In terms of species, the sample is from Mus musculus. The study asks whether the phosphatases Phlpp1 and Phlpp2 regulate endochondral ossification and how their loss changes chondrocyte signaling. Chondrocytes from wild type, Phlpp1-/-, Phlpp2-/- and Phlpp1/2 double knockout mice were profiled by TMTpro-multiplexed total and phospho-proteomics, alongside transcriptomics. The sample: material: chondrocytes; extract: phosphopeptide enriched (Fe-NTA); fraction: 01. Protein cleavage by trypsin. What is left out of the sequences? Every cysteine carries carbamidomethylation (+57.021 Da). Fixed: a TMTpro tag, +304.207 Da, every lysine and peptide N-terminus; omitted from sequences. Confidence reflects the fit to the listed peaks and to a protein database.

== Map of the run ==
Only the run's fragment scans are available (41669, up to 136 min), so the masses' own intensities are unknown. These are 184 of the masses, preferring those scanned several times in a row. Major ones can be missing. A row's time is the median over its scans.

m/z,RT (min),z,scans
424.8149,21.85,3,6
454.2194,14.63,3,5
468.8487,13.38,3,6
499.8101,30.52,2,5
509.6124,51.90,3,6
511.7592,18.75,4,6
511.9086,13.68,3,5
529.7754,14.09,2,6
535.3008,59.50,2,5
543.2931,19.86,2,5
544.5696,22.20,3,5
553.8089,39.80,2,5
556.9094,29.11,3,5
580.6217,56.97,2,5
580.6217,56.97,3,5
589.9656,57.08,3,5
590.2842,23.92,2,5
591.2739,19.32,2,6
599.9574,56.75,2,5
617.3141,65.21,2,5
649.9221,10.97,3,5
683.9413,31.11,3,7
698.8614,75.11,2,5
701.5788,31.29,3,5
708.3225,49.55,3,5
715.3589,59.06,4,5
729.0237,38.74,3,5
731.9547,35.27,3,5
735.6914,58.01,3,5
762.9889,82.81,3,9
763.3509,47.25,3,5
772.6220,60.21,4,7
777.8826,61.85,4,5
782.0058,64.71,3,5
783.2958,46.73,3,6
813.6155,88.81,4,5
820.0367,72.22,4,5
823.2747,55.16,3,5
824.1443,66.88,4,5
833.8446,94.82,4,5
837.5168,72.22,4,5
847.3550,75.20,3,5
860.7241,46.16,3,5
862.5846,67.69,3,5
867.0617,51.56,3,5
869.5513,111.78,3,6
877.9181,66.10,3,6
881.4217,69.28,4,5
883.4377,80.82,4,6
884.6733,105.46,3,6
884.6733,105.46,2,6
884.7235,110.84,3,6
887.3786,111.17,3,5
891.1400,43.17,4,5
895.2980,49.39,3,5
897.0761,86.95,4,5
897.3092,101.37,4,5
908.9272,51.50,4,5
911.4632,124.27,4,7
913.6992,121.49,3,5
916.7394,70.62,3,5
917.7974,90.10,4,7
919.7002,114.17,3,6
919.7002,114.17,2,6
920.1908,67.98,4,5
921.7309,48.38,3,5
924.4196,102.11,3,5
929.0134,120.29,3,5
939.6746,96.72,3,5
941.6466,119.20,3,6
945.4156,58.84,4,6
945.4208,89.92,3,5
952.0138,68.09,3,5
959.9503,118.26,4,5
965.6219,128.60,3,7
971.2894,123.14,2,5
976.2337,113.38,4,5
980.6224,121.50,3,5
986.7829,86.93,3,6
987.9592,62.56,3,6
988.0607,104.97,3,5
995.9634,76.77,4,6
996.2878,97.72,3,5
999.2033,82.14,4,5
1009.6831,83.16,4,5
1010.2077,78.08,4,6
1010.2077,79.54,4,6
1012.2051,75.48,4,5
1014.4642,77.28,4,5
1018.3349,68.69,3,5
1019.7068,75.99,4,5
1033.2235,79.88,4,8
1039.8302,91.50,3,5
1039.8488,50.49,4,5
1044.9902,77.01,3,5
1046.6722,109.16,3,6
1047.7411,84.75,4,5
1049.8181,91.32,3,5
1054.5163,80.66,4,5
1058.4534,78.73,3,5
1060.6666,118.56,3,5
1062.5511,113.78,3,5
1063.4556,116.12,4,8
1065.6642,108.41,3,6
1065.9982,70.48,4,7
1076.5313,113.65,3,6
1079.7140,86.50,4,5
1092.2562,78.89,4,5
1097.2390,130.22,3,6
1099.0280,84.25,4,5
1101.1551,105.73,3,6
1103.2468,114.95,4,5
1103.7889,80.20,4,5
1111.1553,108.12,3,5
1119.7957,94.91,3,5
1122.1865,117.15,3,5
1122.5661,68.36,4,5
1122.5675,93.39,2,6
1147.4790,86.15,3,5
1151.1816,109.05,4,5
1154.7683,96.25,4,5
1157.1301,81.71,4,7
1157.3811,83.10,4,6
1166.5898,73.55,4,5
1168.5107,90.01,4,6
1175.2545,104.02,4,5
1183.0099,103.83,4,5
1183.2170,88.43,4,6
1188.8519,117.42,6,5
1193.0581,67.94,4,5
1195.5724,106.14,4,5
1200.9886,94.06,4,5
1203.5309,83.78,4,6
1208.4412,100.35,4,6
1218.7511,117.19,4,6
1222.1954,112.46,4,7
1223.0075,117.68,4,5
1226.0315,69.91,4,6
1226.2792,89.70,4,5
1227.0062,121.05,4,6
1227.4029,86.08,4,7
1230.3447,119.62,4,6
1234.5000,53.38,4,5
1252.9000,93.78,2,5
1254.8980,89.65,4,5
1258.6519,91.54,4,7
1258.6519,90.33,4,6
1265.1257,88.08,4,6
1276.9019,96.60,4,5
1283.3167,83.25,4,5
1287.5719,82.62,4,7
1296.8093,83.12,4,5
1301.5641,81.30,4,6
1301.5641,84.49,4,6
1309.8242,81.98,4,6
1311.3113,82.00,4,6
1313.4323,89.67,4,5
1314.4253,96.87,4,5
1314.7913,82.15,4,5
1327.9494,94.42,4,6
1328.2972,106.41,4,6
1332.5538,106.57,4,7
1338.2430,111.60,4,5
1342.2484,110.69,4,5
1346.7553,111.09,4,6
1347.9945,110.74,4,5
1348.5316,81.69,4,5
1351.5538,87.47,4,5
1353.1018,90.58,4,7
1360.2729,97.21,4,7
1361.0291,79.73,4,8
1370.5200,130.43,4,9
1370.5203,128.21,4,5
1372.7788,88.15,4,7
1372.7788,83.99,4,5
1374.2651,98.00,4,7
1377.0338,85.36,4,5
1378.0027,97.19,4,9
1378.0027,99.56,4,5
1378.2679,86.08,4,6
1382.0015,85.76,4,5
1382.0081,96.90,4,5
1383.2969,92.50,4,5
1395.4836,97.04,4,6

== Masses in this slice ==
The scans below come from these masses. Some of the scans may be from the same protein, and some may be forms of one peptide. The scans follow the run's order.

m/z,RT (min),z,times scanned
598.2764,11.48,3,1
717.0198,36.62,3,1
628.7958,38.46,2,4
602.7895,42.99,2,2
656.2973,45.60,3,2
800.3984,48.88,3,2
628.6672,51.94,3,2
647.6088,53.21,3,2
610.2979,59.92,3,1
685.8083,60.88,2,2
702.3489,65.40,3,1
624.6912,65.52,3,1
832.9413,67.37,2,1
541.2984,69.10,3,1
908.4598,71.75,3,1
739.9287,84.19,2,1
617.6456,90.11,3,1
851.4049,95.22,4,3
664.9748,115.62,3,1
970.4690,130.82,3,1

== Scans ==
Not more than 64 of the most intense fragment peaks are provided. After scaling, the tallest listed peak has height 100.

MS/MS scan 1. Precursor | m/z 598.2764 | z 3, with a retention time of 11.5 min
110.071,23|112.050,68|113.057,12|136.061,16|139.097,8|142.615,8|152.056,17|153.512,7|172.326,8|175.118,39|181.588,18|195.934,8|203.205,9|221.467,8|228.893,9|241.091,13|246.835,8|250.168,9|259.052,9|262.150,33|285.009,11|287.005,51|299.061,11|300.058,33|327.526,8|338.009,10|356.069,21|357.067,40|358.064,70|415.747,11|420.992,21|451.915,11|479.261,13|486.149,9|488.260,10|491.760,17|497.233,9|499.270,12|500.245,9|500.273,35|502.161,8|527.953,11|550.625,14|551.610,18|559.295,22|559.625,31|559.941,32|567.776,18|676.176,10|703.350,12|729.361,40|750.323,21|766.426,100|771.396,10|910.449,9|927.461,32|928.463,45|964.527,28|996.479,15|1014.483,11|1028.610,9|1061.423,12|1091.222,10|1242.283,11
Assigned peaks: 928.463 = b5+, 175.118 = y1+, 262.150 = y2+, 750.323 = y6+, 415.747 = b5-H3PO4++, 910.449 = b5-H2O+
Best hit: GRRSS[Phospho]DTEEESR 0.55 or GRRS[Phospho]SDTEEESR 0.35
The doubt is over which residue is modified.
Source protein: Serine/Arginine-related protein 53 (Rsrc1, Q9DBU6)

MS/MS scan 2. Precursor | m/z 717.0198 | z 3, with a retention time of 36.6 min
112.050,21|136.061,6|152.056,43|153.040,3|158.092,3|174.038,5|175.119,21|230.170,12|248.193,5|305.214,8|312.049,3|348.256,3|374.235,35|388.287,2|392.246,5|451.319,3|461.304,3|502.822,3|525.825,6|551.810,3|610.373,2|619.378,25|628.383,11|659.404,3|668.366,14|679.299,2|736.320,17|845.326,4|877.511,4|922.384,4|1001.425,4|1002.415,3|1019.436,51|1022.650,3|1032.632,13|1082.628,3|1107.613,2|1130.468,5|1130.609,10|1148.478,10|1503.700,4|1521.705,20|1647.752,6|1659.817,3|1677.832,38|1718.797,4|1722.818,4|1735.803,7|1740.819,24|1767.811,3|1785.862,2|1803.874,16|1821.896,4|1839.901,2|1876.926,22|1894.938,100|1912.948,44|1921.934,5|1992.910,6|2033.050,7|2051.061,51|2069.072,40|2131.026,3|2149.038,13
Assigned peaks: 1019.436 = y11+, 1677.832 = y14+, 175.119 = y1+, 736.320 = y8+, 2149.038 = parent+, 1032.632 = b4-H3PO4+, 1130.609 = b4+, 1148.478 = y12+, 305.214 = tag ion, 1130.468 = y12-H2O+, 922.384 = y10+, 1001.425 = y11-H2O+, 1002.415 = y11-NH3+, 1659.817 = y14-H2O+, 659.404 = internal PKE, 158.092 = y1-NH3+, 679.299 = y7+
Best hit: S[Phospho]PKEPGEGGGTSSDR 0.99
Source protein: Rab11 family-interacting protein 1 (Rab11fip1, E9Q8L9)

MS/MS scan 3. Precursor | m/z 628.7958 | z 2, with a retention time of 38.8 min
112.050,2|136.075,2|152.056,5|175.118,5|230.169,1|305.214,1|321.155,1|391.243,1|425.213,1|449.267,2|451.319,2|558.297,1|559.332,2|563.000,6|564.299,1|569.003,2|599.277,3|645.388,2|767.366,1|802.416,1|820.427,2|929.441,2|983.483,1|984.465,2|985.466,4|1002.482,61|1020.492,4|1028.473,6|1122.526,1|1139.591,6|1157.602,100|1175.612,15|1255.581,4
Assigned peaks: 175.118 = y1+, 599.277 = y5+, 136.075 = imm. Y, 767.366 = y7-H3PO4+, 321.155 = y2-NH3+, 425.213 = y3+, 305.214 = tag ion
Best hit: SVS[Phospho]SSSYR 0.55 or S[Phospho]VSSSSYR 0.30
The doubt is over which residue is modified.
Source protein: Vimentin (Vim, P20152)

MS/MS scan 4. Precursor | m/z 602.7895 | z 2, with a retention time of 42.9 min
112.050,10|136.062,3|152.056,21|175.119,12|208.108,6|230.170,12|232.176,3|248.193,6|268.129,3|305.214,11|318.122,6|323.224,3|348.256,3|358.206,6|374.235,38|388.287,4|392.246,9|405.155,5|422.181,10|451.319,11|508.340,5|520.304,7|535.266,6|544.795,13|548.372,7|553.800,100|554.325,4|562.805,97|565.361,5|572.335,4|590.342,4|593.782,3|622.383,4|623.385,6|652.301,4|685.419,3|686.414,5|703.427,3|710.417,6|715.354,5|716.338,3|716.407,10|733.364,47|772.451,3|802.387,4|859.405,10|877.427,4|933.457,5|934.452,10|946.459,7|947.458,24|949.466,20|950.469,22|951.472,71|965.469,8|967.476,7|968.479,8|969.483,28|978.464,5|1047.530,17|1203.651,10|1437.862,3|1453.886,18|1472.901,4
Assigned peaks: 553.800 = parent-H3PO4++, 733.364 = y6+, 175.119 = y1+, 305.214 = tag ion, 422.181 = y3+, 318.122 = y2-NH3+, 535.266 = y4+, 405.155 = y3-NH3+, 715.354 = y6-H2O+, 652.301 = b3-H2O+, 572.335 = b3-H3PO4+, 685.419 = b4-H3PO4+, 593.782 = parent-H2O++, 716.338 = y6-NH3+, 772.451 = b5-H3PO4+
Best hit: S[Phospho]PTLSCR 0.99
Source protein: Rho GTPase-activating protein 21 (Arhgap21, Q6DFV3)

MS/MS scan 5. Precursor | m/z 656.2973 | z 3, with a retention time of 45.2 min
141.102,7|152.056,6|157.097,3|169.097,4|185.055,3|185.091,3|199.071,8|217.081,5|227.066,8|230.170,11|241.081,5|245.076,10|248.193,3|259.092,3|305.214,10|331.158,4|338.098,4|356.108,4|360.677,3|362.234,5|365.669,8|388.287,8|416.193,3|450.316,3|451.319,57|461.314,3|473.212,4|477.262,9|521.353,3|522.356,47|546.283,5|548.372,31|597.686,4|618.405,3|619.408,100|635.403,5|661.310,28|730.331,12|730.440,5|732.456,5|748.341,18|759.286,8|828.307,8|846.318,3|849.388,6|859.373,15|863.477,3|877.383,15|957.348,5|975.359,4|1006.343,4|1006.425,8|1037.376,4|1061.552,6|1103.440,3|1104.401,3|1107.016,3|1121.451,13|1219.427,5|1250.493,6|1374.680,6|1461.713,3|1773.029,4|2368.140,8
Assigned peaks: 619.408 = y3+, 451.319 = y1+, 522.356 = y2+, 661.310 = b4-H3PO4+, 748.341 = b5-H3PO4+, 877.383 = b6-H3PO4+, 1121.451 = b8-H3PO4+, 245.076 = internal ED, 305.214 = tag ion, 477.262 = b2+, 828.307 = b5-H2O+, 227.066 = internal ED-H2O, 759.286 = b4+, 199.071 = internal SE-H2O, 1006.425 = b7-H3PO4+, 141.102 = internal PA-CO, 1250.493 = b9-H3PO4+, 217.081 = internal SE, 241.081 = internal EE-H2O, 362.234 = b1+, 730.440 = y4-H2O+, 546.283 = b3-H3PO4+, 957.348 = b6-H2O+, 1219.427 = b8+, 169.097 = internal PA, 975.359 = b6+, 846.318 = b5+, 863.477 = y5+, 259.092 = internal EE, 1104.401 = b7+
Best hit: GDS[Phospho]DSEEDEPAK 0.99
Source protein: Papillary Renal Cell carcinoma (Translocation-associated) (Prcc, Q9EQC8)

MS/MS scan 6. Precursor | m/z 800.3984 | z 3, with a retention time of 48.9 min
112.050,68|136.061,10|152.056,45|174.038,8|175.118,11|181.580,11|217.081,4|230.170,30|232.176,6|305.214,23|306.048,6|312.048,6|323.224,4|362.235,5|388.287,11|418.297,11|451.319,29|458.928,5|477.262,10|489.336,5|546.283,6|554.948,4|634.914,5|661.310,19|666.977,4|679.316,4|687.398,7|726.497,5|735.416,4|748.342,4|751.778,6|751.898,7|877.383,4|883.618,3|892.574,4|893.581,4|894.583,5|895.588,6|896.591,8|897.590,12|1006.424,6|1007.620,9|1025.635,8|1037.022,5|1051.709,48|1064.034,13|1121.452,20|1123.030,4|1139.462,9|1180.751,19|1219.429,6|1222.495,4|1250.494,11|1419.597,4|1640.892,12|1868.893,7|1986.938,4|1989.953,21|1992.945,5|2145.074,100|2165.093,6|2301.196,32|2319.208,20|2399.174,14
Against scan 5, this peptide measures about 432.30 Da heavier. The peaks in common include that scan's b1+, b2+, b8+ and y1+. Shifted by that mass: that scan's y3+ to 1051.709 (y4+ here).
Assigned peaks: 1051.709 = y4+, 451.319 = y1+, 305.214 = tag ion, 1121.452 = b8-H3PO4+, 661.310 = b4-H3PO4+, 1180.751 = y5+, 2399.174 = parent+, 1640.892 = y9+, 1250.494 = b9-H3PO4+, 477.262 = b2+, 546.283 = b3-H3PO4+, 1006.424 = b7-H3PO4+, 1219.429 = b8+, 362.235 = b1+, 877.383 = b6-H3PO4+, 748.342 = b5-H3PO4+, 883.618 = y2+
Best hit: GDS[Phospho]DSEEDEPAKK 0.55 or GDSDS[Phospho]EEDEPAKK 0.40
The doubt is over which residue is modified.
Source protein: Papillary Renal Cell carcinoma (Translocation-associated) (Prcc, Q9EQC8)

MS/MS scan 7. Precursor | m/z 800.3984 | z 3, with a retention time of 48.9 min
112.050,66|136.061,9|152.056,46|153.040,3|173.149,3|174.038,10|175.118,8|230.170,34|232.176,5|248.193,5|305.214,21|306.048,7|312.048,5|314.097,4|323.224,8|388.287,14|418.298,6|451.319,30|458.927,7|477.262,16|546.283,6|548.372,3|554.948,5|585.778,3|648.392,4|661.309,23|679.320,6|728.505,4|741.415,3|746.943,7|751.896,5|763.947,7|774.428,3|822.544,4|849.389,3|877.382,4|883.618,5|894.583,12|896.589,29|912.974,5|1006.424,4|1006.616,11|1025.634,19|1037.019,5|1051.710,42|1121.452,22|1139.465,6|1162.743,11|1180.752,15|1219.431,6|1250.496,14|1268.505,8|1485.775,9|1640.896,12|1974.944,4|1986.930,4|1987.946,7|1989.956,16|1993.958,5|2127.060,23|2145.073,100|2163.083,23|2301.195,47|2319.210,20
Against scan 5, this peptide measures about 432.30 Da heavier. Shared peaks include that scan's b2+, b8+ and y1+. Moved by the same mass: scan 5's y3+ to 1051.710 (y4+ here).
Assigned peaks: 1051.710 = y4+, 451.319 = y1+, 661.309 = b4-H2O+, 1121.452 = b8-H3PO4+, 305.214 = tag ion, 477.262 = b2+, 1180.752 = y5+, 1250.496 = b9-H3PO4+, 1162.743 = y5-H2O+, 546.283 = b3-H2O+, 679.320 = b4+, 1219.431 = b8+, 883.618 = y2+, 912.974 = y11-H3PO4++, 1006.424 = b7-H3PO4+, 877.382 = b6-H3PO4+, 648.392 = y6++
Best hit: GDSDS[Phospho]EEDEPAKK 0.70 or GDS[Phospho]DSEEDEPAKK 0.25
The doubt is over which residue is modified.
Source protein: Papillary Renal Cell carcinoma (Translocation-associated) (Prcc, Q9EQC8)

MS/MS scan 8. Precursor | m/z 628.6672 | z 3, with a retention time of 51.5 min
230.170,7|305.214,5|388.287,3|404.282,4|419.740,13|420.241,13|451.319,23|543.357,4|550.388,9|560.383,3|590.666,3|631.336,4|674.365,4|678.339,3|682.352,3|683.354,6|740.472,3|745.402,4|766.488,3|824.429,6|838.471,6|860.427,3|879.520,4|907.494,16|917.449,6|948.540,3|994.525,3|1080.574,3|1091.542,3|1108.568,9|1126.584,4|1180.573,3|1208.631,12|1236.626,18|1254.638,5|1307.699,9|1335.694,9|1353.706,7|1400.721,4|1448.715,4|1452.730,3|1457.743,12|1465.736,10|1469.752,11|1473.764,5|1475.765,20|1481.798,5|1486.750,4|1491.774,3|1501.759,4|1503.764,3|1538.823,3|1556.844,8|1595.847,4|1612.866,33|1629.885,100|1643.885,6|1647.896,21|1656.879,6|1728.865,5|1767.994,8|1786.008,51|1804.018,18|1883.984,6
Assigned peaks: 451.319 = y1+, 1236.626 = b8-H3PO4+, 907.494 = b5-H3PO4+, 420.241 = b4++ isotope, 419.740 = b4++, 550.388 = y2+, 1335.694 = b9-H3PO4+, 1108.568 = b7-H3PO4+, 838.471 = b4+, 1883.984 = parent+, 305.214 = tag ion, 404.282 = b1+, 879.520 = y5+, 543.357 = b2-NH3+, 994.525 = b6-H3PO4+, 948.540 = y6-H3PO4+, 560.383 = b2+
Best hit: VRYDS[Phospho]SNQVK 0.95
Source protein: Methyl-CpG-binding domain protein 3 (Mbd3, Q9Z2D8)

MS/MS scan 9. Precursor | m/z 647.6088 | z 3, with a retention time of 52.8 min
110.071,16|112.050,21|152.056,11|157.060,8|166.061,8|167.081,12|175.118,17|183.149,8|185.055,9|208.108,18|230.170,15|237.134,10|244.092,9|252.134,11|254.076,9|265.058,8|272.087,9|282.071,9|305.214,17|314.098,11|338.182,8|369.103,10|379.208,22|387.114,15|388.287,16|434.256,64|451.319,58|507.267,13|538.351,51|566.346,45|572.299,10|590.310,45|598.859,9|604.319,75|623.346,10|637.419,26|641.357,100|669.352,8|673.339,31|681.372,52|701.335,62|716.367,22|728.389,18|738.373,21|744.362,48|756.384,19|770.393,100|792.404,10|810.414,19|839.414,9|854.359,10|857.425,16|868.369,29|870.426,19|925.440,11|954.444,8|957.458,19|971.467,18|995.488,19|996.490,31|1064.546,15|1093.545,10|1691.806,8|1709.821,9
Assigned peaks: 770.393 = y7-H3PO4+, 604.319 = y5+, 434.256 = b1+, 590.310 = b3-H3PO4+, 673.339 = y6-H3PO4+, 868.369 = y7+, 379.208 = y3+, 971.467 = y9-H3PO4+, 175.118 = y1+, 305.214 = tag ion, 857.425 = y8-H3PO4+, 507.267 = y4+, 854.359 = b5-H2O+
Best hit: ESS[Phospho]PSNSPS[Phospho]PQGFR 0.80 or ES[Phospho]SPSNSPS[Phospho]PQGFR 0.15
The doubt is over which residue is modified.
Source protein: Rab11 family-interacting protein 1 (Rab11fip1, E9Q8L9)

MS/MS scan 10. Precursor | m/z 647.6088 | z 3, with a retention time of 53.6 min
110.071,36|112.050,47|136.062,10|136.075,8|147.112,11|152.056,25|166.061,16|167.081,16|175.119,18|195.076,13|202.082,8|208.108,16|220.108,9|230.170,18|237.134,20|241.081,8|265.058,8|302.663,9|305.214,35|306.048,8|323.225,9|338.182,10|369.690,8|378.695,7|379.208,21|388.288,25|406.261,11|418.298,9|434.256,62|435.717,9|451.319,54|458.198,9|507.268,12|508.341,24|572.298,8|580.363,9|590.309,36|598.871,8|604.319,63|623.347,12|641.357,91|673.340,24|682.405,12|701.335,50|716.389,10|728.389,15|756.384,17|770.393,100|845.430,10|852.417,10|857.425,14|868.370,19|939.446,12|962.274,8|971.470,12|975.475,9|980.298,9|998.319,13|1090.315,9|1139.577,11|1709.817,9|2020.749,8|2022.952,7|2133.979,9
Assigned peaks: 770.393 = y7-H3PO4+, 604.319 = y5+, 434.256 = b1+, 590.309 = b3-H3PO4+, 305.214 = tag ion, 673.340 = y6-H3PO4+, 379.208 = y3+, 868.370 = y7+, 175.119 = y1+, 857.425 = y8-H3PO4+, 507.268 = y4+, 971.470 = y9-H3PO4+, 406.261 = a1+, 302.663 = y5++, 975.475 = b7-H3PO4+
Best hit: ESS[Phospho]PSNSPS[Phospho]PQGFR 0.80 or ES[Phospho]SPSNSPS[Phospho]PQGFR 0.15
The doubt is over which residue is modified.
Source protein: Rab11 family-interacting protein 1 (Rab11fip1, E9Q8L9)

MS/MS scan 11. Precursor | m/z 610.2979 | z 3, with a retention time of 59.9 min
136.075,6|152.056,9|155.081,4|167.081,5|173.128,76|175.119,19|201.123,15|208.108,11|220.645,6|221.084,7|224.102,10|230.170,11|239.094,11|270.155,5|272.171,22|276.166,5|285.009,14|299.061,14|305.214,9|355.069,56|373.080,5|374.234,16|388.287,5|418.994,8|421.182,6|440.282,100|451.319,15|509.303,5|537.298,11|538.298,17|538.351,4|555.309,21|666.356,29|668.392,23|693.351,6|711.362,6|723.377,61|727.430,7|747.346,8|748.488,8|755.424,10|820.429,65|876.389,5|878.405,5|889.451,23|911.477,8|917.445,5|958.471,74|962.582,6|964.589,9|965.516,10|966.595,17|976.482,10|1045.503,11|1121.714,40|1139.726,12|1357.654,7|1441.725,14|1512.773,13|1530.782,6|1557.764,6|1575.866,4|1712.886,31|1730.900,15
Assigned peaks: 820.429 = y8+, 723.377 = y7+, 666.356 = y6+, 668.392 = b3+, 889.451 = y9-H3PO4+, 175.119 = y1+, 538.298 = y4+, 755.424 = b4+, 976.482 = y10-H3PO4+, 305.214 = tag ion, 911.477 = b6-H3PO4+, 727.430 = a4+, 136.075 = imm. Y, 276.166 = y2+
Best hit: SLYSSS[Phospho]PGGAYVTR 0.80 or SLYSS[Phospho]SPGGAYVTR 0.15
The doubt is over which residue is modified.
Source protein: Vimentin (Vim, P20152)

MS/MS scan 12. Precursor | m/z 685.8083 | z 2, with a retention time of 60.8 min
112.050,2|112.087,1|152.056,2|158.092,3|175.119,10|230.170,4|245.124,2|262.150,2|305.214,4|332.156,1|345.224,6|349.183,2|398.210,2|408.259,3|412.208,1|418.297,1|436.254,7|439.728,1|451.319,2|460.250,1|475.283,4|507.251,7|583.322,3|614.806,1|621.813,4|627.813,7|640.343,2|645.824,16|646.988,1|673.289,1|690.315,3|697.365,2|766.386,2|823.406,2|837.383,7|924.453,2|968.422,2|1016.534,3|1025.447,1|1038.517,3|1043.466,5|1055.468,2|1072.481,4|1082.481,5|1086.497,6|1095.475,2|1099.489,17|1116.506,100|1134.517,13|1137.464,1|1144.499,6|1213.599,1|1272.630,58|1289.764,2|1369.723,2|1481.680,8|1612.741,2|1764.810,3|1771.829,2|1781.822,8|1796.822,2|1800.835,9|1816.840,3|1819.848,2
Assigned peaks: 175.119 = y1+, 436.254 = b1+, 507.251 = y5+, 837.383 = y9-H3PO4+, 305.214 = tag ion, 408.259 = a1+, 583.322 = b2+, 690.315 = y8-H3PO4+, 158.092 = y1-NH3+, 640.343 = b3+, 766.386 = b5-H3PO4+, 262.150 = y2+, 349.183 = y3+, 245.124 = y2-NH3+, 924.453 = b7-H3PO4+, 823.406 = b6-H3PO4+, 697.365 = b4+, 332.156 = y3-NH3+, 112.087 = imm. R-NH3
Best hit: MFGGS[Phospho]GTSSR 0.90
Source protein: Vimentin (Vim, P20152)

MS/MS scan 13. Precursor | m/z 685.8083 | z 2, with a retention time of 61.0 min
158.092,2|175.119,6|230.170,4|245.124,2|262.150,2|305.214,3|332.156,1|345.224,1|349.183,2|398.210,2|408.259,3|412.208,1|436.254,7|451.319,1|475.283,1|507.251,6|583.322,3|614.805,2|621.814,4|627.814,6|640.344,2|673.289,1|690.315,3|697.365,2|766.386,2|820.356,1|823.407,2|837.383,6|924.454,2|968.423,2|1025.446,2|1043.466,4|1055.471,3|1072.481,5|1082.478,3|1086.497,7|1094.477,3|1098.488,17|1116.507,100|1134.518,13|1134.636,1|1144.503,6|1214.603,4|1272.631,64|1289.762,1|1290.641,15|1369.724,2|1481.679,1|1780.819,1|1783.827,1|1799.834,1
Same precursor as scan 12 and at about the same time. Shared peaks include scan 12's b1+, b2+, b3+, b4+, y1+, y2+, y3+ and y5+.
Assigned peaks: 436.254 = b1+, 837.383 = y9-H3PO4+, 507.251 = y5+, 175.119 = y1+, 305.214 = tag ion, 690.315 = y8-H3PO4+, 583.322 = b2+, 408.259 = a1+, 766.386 = b5-H3PO4+, 640.344 = b3+, 262.150 = y2+, 158.092 = y1-NH3+, 245.124 = y2-NH3+, 823.407 = b6-H3PO4+, 349.183 = y3+, 924.454 = b7-H3PO4+, 697.365 = b4+, 332.156 = y3-NH3+
Best hit: MFGGS[Phospho]GTSSR 0.99
Source protein: Vimentin (Vim, P20152)

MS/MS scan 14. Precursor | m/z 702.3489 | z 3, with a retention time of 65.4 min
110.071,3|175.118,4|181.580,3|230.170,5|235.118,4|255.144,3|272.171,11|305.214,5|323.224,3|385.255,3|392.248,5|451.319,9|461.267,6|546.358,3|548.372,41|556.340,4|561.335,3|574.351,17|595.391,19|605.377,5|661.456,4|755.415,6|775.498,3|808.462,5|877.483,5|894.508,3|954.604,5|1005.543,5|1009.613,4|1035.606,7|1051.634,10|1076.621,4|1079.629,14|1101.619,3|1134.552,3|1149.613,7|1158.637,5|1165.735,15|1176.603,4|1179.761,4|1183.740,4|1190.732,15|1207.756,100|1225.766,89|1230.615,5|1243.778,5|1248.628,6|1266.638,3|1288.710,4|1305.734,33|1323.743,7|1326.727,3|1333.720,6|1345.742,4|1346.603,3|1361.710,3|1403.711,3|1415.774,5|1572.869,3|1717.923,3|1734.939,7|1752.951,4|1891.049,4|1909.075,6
Assigned peaks: 548.372 = y2+, 574.351 = b3-H3PO4+, 451.319 = y1+, 461.267 = b2-H3PO4+, 392.248 = b1+, 808.462 = b5-H3PO4+, 305.214 = tag ion, 661.456 = y3+, 1346.603 = b9-H3PO4+, 1101.619 = y7-H3PO4+, 110.071 = imm. H, 775.498 = y4+
Best hit: SS[Phospho]LPHS[Phospho]QENLPK 0.95
Source protein: Interferon regulatory factor 3 (Irf3, P70671)

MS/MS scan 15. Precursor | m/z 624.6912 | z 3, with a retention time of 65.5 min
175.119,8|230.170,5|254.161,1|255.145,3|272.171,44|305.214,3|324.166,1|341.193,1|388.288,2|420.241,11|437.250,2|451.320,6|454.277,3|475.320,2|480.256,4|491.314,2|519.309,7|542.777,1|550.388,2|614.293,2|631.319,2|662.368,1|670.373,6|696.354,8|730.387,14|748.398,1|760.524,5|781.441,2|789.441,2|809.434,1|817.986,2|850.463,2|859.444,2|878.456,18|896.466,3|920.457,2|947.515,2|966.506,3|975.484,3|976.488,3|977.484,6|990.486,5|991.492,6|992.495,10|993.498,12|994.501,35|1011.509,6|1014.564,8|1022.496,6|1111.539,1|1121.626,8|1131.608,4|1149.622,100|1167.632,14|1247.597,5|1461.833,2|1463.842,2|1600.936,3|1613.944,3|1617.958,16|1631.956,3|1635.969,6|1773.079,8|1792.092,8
Assigned peaks: 1014.564 = b7-H3PO4+, 451.320 = y1+, 760.524 = y4+, 305.214 = tag ion, 550.388 = y2+, 789.441 = b5+, 475.320 = b2+
Best hit: GIAQDRS[Phospho]PLVK 0.90
Source protein: Rho GTPase-activating protein 21 (Arhgap21, Q6DFV3)

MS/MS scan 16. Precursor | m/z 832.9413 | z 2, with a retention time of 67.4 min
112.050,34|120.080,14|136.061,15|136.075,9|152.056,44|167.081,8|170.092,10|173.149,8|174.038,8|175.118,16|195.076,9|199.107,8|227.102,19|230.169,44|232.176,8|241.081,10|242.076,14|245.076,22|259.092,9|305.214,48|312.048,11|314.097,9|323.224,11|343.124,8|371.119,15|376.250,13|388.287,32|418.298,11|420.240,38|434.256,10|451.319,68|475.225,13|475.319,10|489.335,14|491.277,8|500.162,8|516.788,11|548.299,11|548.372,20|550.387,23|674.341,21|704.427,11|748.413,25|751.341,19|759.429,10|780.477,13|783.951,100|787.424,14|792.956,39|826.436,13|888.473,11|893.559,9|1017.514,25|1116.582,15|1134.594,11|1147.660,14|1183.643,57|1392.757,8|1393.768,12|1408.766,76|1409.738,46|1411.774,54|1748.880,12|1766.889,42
Assigned peaks: 783.951 = parent-H3PO4++, 451.319 = y1+, 305.214 = tag ion, 420.240 = b1+, 1017.514 = b8-H3PO4+, 550.387 = y2+, 674.341 = b5-H3PO4+, 1116.582 = b9-H3PO4+, 787.424 = b6-H3PO4+, 1147.660 = y9-H3PO4+, 780.477 = y4+, 888.473 = b7-H3PO4+, 548.299 = b3+, 893.559 = y5+, 491.277 = b2+
Best hit: DAGGS[Phospho]LTEVK 0.99
Source protein: Myb/SANT-like DNA-binding domain-containing protein 4 (Msantd4, Q91YU3)

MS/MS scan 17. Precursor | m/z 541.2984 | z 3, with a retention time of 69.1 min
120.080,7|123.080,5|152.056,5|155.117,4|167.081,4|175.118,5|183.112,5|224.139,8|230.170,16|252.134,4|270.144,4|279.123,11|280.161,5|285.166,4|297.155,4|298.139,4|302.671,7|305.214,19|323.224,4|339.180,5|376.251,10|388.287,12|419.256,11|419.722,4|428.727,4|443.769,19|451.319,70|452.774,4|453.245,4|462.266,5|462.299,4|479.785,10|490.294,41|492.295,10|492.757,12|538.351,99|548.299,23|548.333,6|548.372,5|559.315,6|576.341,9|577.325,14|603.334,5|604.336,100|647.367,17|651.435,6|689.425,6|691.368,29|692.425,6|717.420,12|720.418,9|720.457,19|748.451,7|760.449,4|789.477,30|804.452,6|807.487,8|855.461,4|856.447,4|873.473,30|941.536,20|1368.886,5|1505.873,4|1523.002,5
Assigned peaks: 604.336 = b3+, 538.351 = y2+, 451.319 = y1+, 490.294 = b2+, 873.473 = b6-H3PO4+, 305.214 = tag ion, 720.457 = y4-H3PO4+, 717.420 = b4+, 376.251 = b1+, 576.341 = a3+, 807.487 = y5-H3PO4+, 651.435 = y3+, 689.425 = a4+, 804.452 = b5+, 462.299 = a2+
Best hit: ANNLSS[Phospho]LSK 0.98
Source protein: Vesicle-trafficking protein SEC22b (Sec22b, O08547)

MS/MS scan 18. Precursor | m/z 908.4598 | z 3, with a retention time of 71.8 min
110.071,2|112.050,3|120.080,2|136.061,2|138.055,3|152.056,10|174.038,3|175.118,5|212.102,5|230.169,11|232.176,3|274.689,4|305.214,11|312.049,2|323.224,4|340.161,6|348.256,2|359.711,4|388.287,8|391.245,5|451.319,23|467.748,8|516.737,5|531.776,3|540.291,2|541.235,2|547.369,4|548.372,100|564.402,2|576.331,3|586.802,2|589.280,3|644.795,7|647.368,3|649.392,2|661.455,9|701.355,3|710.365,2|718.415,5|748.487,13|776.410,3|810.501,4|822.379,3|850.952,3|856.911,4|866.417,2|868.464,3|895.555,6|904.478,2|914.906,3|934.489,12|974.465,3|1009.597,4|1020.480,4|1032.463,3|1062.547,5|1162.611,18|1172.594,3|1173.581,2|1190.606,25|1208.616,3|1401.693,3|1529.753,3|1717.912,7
Assigned peaks: 548.372 = y2+, 1190.606 = b8-H3PO4+, 451.319 = y1+, 748.487 = y4+, 934.489 = b6-H3PO4+, 305.214 = tag ion, 661.455 = y3+, 467.748 = b6-H3PO4++, 644.795 = b8++, 895.555 = y5+, 340.161 = internal QPN, 1062.547 = b7-H3PO4+, 212.102 = internal PN, 516.737 = b6++, 718.415 = b4-H3PO4+, 1009.597 = y6+, 274.689 = y2++, 359.711 = b4-H3PO4++, 1529.753 = b11-H3PO4+, 701.355 = b10-H3PO4++, 531.776 = b7-H3PO4++, 1032.463 = b6+, 914.906 = b13++, 1401.693 = b10-H3PO4+, 541.235 = internal PNQSN, 120.080 = imm. F, 649.392 = b3+
Best hit: RTSS[Phospho]TDQQPNQSNFSLPK 0.95
Source protein: Rab11 family-interacting protein 1 (Rab11fip1, E9Q8L9)

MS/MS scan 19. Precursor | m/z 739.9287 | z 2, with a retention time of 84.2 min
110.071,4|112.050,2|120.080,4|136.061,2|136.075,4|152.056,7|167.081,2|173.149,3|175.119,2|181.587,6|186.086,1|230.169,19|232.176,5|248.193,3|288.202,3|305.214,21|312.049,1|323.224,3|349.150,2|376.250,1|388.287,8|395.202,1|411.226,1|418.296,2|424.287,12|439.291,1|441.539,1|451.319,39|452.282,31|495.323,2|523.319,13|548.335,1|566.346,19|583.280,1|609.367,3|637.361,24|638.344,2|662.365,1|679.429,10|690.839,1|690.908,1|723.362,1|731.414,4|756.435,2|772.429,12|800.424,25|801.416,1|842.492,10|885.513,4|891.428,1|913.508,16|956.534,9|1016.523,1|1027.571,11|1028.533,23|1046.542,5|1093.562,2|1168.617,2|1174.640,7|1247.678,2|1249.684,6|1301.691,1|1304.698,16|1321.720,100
Assigned peaks: 451.319 = y1+, 452.282 = b1+, 800.424 = b4+, 637.361 = b3+, 1028.533 = b6+, 305.214 = tag ion, 566.346 = y2+, 913.508 = b5+, 523.319 = b2+, 424.287 = a1+, 772.429 = a4+, 1027.571 = y6+, 842.492 = y4+, 679.429 = y3+, 956.534 = y5+, 120.080 = imm. F, 731.414 = parent-NH3++, 885.513 = a5+, 136.075 = imm. Y, 609.367 = a3+, 349.150 = internal ANY, 495.323 = a2+, 186.086 = internal AN, 548.335 = y2-H2O+
Best hit: FANYIDK 0.99
Source protein: Vimentin (Vim, P20152)

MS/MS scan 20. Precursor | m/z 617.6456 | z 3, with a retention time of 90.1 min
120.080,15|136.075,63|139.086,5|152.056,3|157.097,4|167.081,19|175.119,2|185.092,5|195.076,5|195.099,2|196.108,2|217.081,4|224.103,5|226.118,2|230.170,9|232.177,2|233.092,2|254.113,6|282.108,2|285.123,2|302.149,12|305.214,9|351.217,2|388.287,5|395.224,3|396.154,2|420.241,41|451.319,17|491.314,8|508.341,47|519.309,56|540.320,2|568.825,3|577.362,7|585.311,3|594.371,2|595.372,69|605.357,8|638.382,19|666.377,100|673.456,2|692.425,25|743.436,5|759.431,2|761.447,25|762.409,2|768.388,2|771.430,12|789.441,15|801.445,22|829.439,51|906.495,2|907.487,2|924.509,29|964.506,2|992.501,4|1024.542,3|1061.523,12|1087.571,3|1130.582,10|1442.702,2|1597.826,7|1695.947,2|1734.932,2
Assigned peaks: 666.377 = b3+, 595.372 = y3+, 136.075 = imm. Y, 519.309 = b2+, 829.439 = b4+, 508.341 = y2+, 420.241 = b1+, 924.509 = y6-H3PO4+, 692.425 = y4+, 761.447 = y5-H3PO4+, 801.445 = a4+, 638.382 = a3+, 167.081 = internal PS-H2O, 451.319 = y1+, 120.080 = imm. F, 1061.523 = b6-H3PO4+, 305.214 = tag ion, 491.314 = a2+, 577.362 = y3-H2O+, 185.092 = internal PS, 157.097 = internal PS-CO, 992.501 = b5+, 1087.571 = y7-H3PO4+, 964.506 = a5+
Best hit: DVFYYS[Phospho]PSGK 0.99
Source protein: Methyl-CpG-binding domain protein 3 (Mbd3, Q9Z2D8)

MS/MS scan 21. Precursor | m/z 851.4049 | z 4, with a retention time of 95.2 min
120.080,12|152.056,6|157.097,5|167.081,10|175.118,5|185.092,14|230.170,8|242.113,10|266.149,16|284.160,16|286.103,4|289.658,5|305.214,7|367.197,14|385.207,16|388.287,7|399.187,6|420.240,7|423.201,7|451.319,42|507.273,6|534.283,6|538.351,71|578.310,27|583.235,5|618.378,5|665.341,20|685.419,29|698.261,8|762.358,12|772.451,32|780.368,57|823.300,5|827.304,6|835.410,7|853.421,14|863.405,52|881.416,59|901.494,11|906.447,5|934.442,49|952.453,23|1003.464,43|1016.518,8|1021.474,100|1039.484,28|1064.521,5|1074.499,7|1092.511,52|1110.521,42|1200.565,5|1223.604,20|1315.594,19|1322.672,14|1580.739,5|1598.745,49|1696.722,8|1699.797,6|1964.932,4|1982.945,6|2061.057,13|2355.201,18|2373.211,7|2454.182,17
Assigned peaks: 1021.474 = b8-H2O+, 538.351 = y2+, 881.416 = b6+, 780.368 = b5+, 1092.511 = b9-H2O+, 863.405 = b6-H2O+, 1598.745 = y12-H3PO4+, 934.442 = b7-H2O+, 1110.521 = b9+, 451.319 = y1+, 772.451 = y4+, 685.419 = y3+, 1039.484 = b8+, 578.310 = b3+, 952.453 = b7+, 665.341 = b4+, 1223.604 = b10+, 1315.594 = y9-H3PO4+, 266.149 = internal VPS-H2O, 385.207 = internal PSVT, 284.160 = internal VPS, 185.092 = internal PS, 1322.672 = b11+, 853.421 = a6+, 762.358 = b5-H2O+, 120.080 = imm. F, 901.494 = y5+, 167.081 = internal PS-H2O, 1016.518 = y6+, 1696.722 = y12+, 420.240 = b1+, 305.214 = tag ion, 1982.945 = y16-H3PO4+, 399.187 = internal PSVD, 507.273 = b2+, 1699.797 = y13-H3PO4+, 157.097 = internal PS-CO, 1200.565 = y8-H3PO4+
Best hit: DSASDTASAIVPSVTPSVDS[Phospho]DDESFSK 0.90 or DSASDTASAIVPSVTPS[Phospho]VDSDDESFSK 0.05
The doubt is over which residue is modified.
Source protein: Rab11 family-interacting protein 1 (Rab11fip1, E9Q8L9)

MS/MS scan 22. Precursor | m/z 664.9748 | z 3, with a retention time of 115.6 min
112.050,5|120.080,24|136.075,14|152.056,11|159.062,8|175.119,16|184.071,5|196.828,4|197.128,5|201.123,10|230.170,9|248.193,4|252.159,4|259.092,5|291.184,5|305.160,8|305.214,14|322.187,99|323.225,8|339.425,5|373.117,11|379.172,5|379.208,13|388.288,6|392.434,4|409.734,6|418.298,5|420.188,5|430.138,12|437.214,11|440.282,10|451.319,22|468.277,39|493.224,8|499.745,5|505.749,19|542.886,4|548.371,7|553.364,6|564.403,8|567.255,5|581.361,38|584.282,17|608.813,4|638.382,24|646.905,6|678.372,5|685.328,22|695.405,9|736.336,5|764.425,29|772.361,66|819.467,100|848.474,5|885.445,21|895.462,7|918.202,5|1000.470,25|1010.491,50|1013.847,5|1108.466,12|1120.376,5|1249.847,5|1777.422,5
Assigned peaks: 322.187 = y2+, 772.361 = y6+, 1010.491 = b7-H3PO4+, 468.277 = b1+, 581.361 = b2+, 764.425 = b5-H3PO4+, 1000.470 = y8+, 638.382 = b3+, 120.080 = imm. F, 685.328 = y5+, 885.445 = y7+, 584.282 = y4+, 175.119 = y1+, 305.214 = tag ion, 136.075 = imm. Y, 1108.466 = b7+, 437.214 = y3+, 440.282 = a1+, 201.123 = internal LS, 695.405 = b4+, 305.160 = y2-NH3+, 895.462 = b6-H3PO4+, 553.364 = a2+, 567.255 = y4-NH3+, 420.188 = y3-NH3+
Best hit: YLGGS[Phospho]MDLSTFDFR 0.99
Source protein: Methyl-CpG-binding domain protein 3 (Mbd3, Q9Z2D8)

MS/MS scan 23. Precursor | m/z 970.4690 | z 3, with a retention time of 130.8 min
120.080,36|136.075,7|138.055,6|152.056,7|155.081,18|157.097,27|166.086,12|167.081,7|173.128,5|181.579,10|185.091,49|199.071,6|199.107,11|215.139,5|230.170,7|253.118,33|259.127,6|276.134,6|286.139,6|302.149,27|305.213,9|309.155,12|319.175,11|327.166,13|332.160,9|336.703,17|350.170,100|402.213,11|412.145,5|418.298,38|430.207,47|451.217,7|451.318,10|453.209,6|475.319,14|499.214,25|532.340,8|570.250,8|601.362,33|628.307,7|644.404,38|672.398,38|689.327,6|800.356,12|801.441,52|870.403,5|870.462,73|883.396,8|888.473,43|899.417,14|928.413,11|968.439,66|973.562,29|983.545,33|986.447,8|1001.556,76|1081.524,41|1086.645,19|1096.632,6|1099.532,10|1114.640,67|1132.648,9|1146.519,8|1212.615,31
Assigned peaks: 350.170 = y3+, 1001.556 = b8-H3PO4+, 1114.640 = b9-H3PO4+, 968.439 = b7-H2O+, 801.441 = b6-H3PO4+, 185.091 = internal PS, 430.207 = internal PGFQ, 888.473 = b7-H3PO4+, 1081.524 = b8-H2O+, 672.398 = b5-H3PO4+, 418.298 = b1+, 120.080 = imm. F, 253.118 = y2+, 601.362 = b4-H3PO4+, 1212.615 = b9+, 157.097 = internal PS-CO, 302.149 = internal PGF, 499.214 = internal PTQGD, 155.081 = internal PG, 475.319 = b2+, 899.417 = b6+, 327.166 = internal QPT, 166.086 = y1+, 309.155 = internal QPT-H2O, 199.107 = internal PT, 1099.532 = b8+, 332.160 = y3-H2O+, 305.213 = tag ion, 532.340 = b3+, 986.447 = b7+, 570.250 = internal PTQGDA, 628.307 = internal PGFQPT, 167.081 = internal PS-H2O, 451.217 = y4+, 286.139 = internal TPS, 276.134 = internal FQ
Best hit: LGGS[Phospho]AESLIPGFQPTQGDAFTTPSF 0.99
Source protein: AP2-associated protein kinase 1 (Aak1, Q3UHJ0)

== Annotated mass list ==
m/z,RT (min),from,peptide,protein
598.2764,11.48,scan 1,GRRSS[Phospho]DTEEESR (site uncertain),Rsrc1
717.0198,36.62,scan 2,S[Phospho]PKEPGEGGGTSSDR,Rab11fip1
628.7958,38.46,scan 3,SVS[Phospho]SSSYR (site uncertain),Vim
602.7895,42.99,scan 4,S[Phospho]PTLSCR,Arhgap21
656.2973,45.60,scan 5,GDS[Phospho]DSEEDEPAK,Prcc
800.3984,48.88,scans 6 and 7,GDSDS[Phospho]EEDEPAKK (site uncertain),Prcc
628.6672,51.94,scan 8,VRYDS[Phospho]SNQVK,Mbd3
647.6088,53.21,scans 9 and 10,ESS[Phospho]PSNSPS[Phospho]PQGFR (site uncertain),Rab11fip1
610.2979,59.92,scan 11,SLYSSS[Phospho]PGGAYVTR (site uncertain),Vim
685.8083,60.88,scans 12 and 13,MFGGS[Phospho]GTSSR,Vim
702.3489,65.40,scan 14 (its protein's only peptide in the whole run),SS[Phospho]LPHS[Phospho]QENLPK,Irf3 (rests on one peptide)
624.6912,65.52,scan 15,GIAQDRS[Phospho]PLVK,Arhgap21
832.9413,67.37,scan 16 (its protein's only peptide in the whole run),DAGGS[Phospho]LTEVK,Msantd4 (rests on one peptide)
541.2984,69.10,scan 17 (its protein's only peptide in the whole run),ANNLSS[Phospho]LSK,Sec22b (rests on one peptide)
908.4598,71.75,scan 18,RTSS[Phospho]TDQQPNQSNFSLPK,Rab11fip1
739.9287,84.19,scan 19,FANYIDK,Vim
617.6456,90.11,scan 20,DVFYYS[Phospho]PSGK,Mbd3
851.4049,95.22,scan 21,DSASDTASAIVPSVTPSVDS[Phospho]DDESFSK (site uncertain),Rab11fip1
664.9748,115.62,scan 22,YLGGS[Phospho]MDLSTFDFR,Mbd3
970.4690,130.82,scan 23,LGGS[Phospho]AESLIPGFQPTQGDAFTTPSF,Aak1

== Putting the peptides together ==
- Scans 2, 9, 10, 18 and 21: 4 peptides of Rab11 family-interacting protein 1 (Rab11fip1, E9Q8L9). These scans cover residues 185-211, 279-296, 338-351 and 366-380 of its 1166 residues.
- Scans 3, 11, 12, 13 and 19: 4 peptides of Vimentin (Vim, P20152). These scans cover residues 5-12, 14-23, 51-64 and 114-120 of its 466 residues.
- Scans 4 and 15: 2 peptides of Rho GTPase-activating protein 21 (Arhgap21, Q6DFV3). These scans cover residues 604-614 and 1502-1508 of its 1945 residues.
- Scans 5, 6 and 7: 2 peptides of Papillary Renal Cell carcinoma (Translocation-associated) (Prcc, Q9EQC8). These scans cover residues 155-167 of its 491 residues.
- Scans 8, 20 and 22: 3 peptides of Methyl-CpG-binding domain protein 3 (Mbd3, Q9Z2D8). These scans cover residues 32-41, 52-65 and 81-90 of its 285 residues.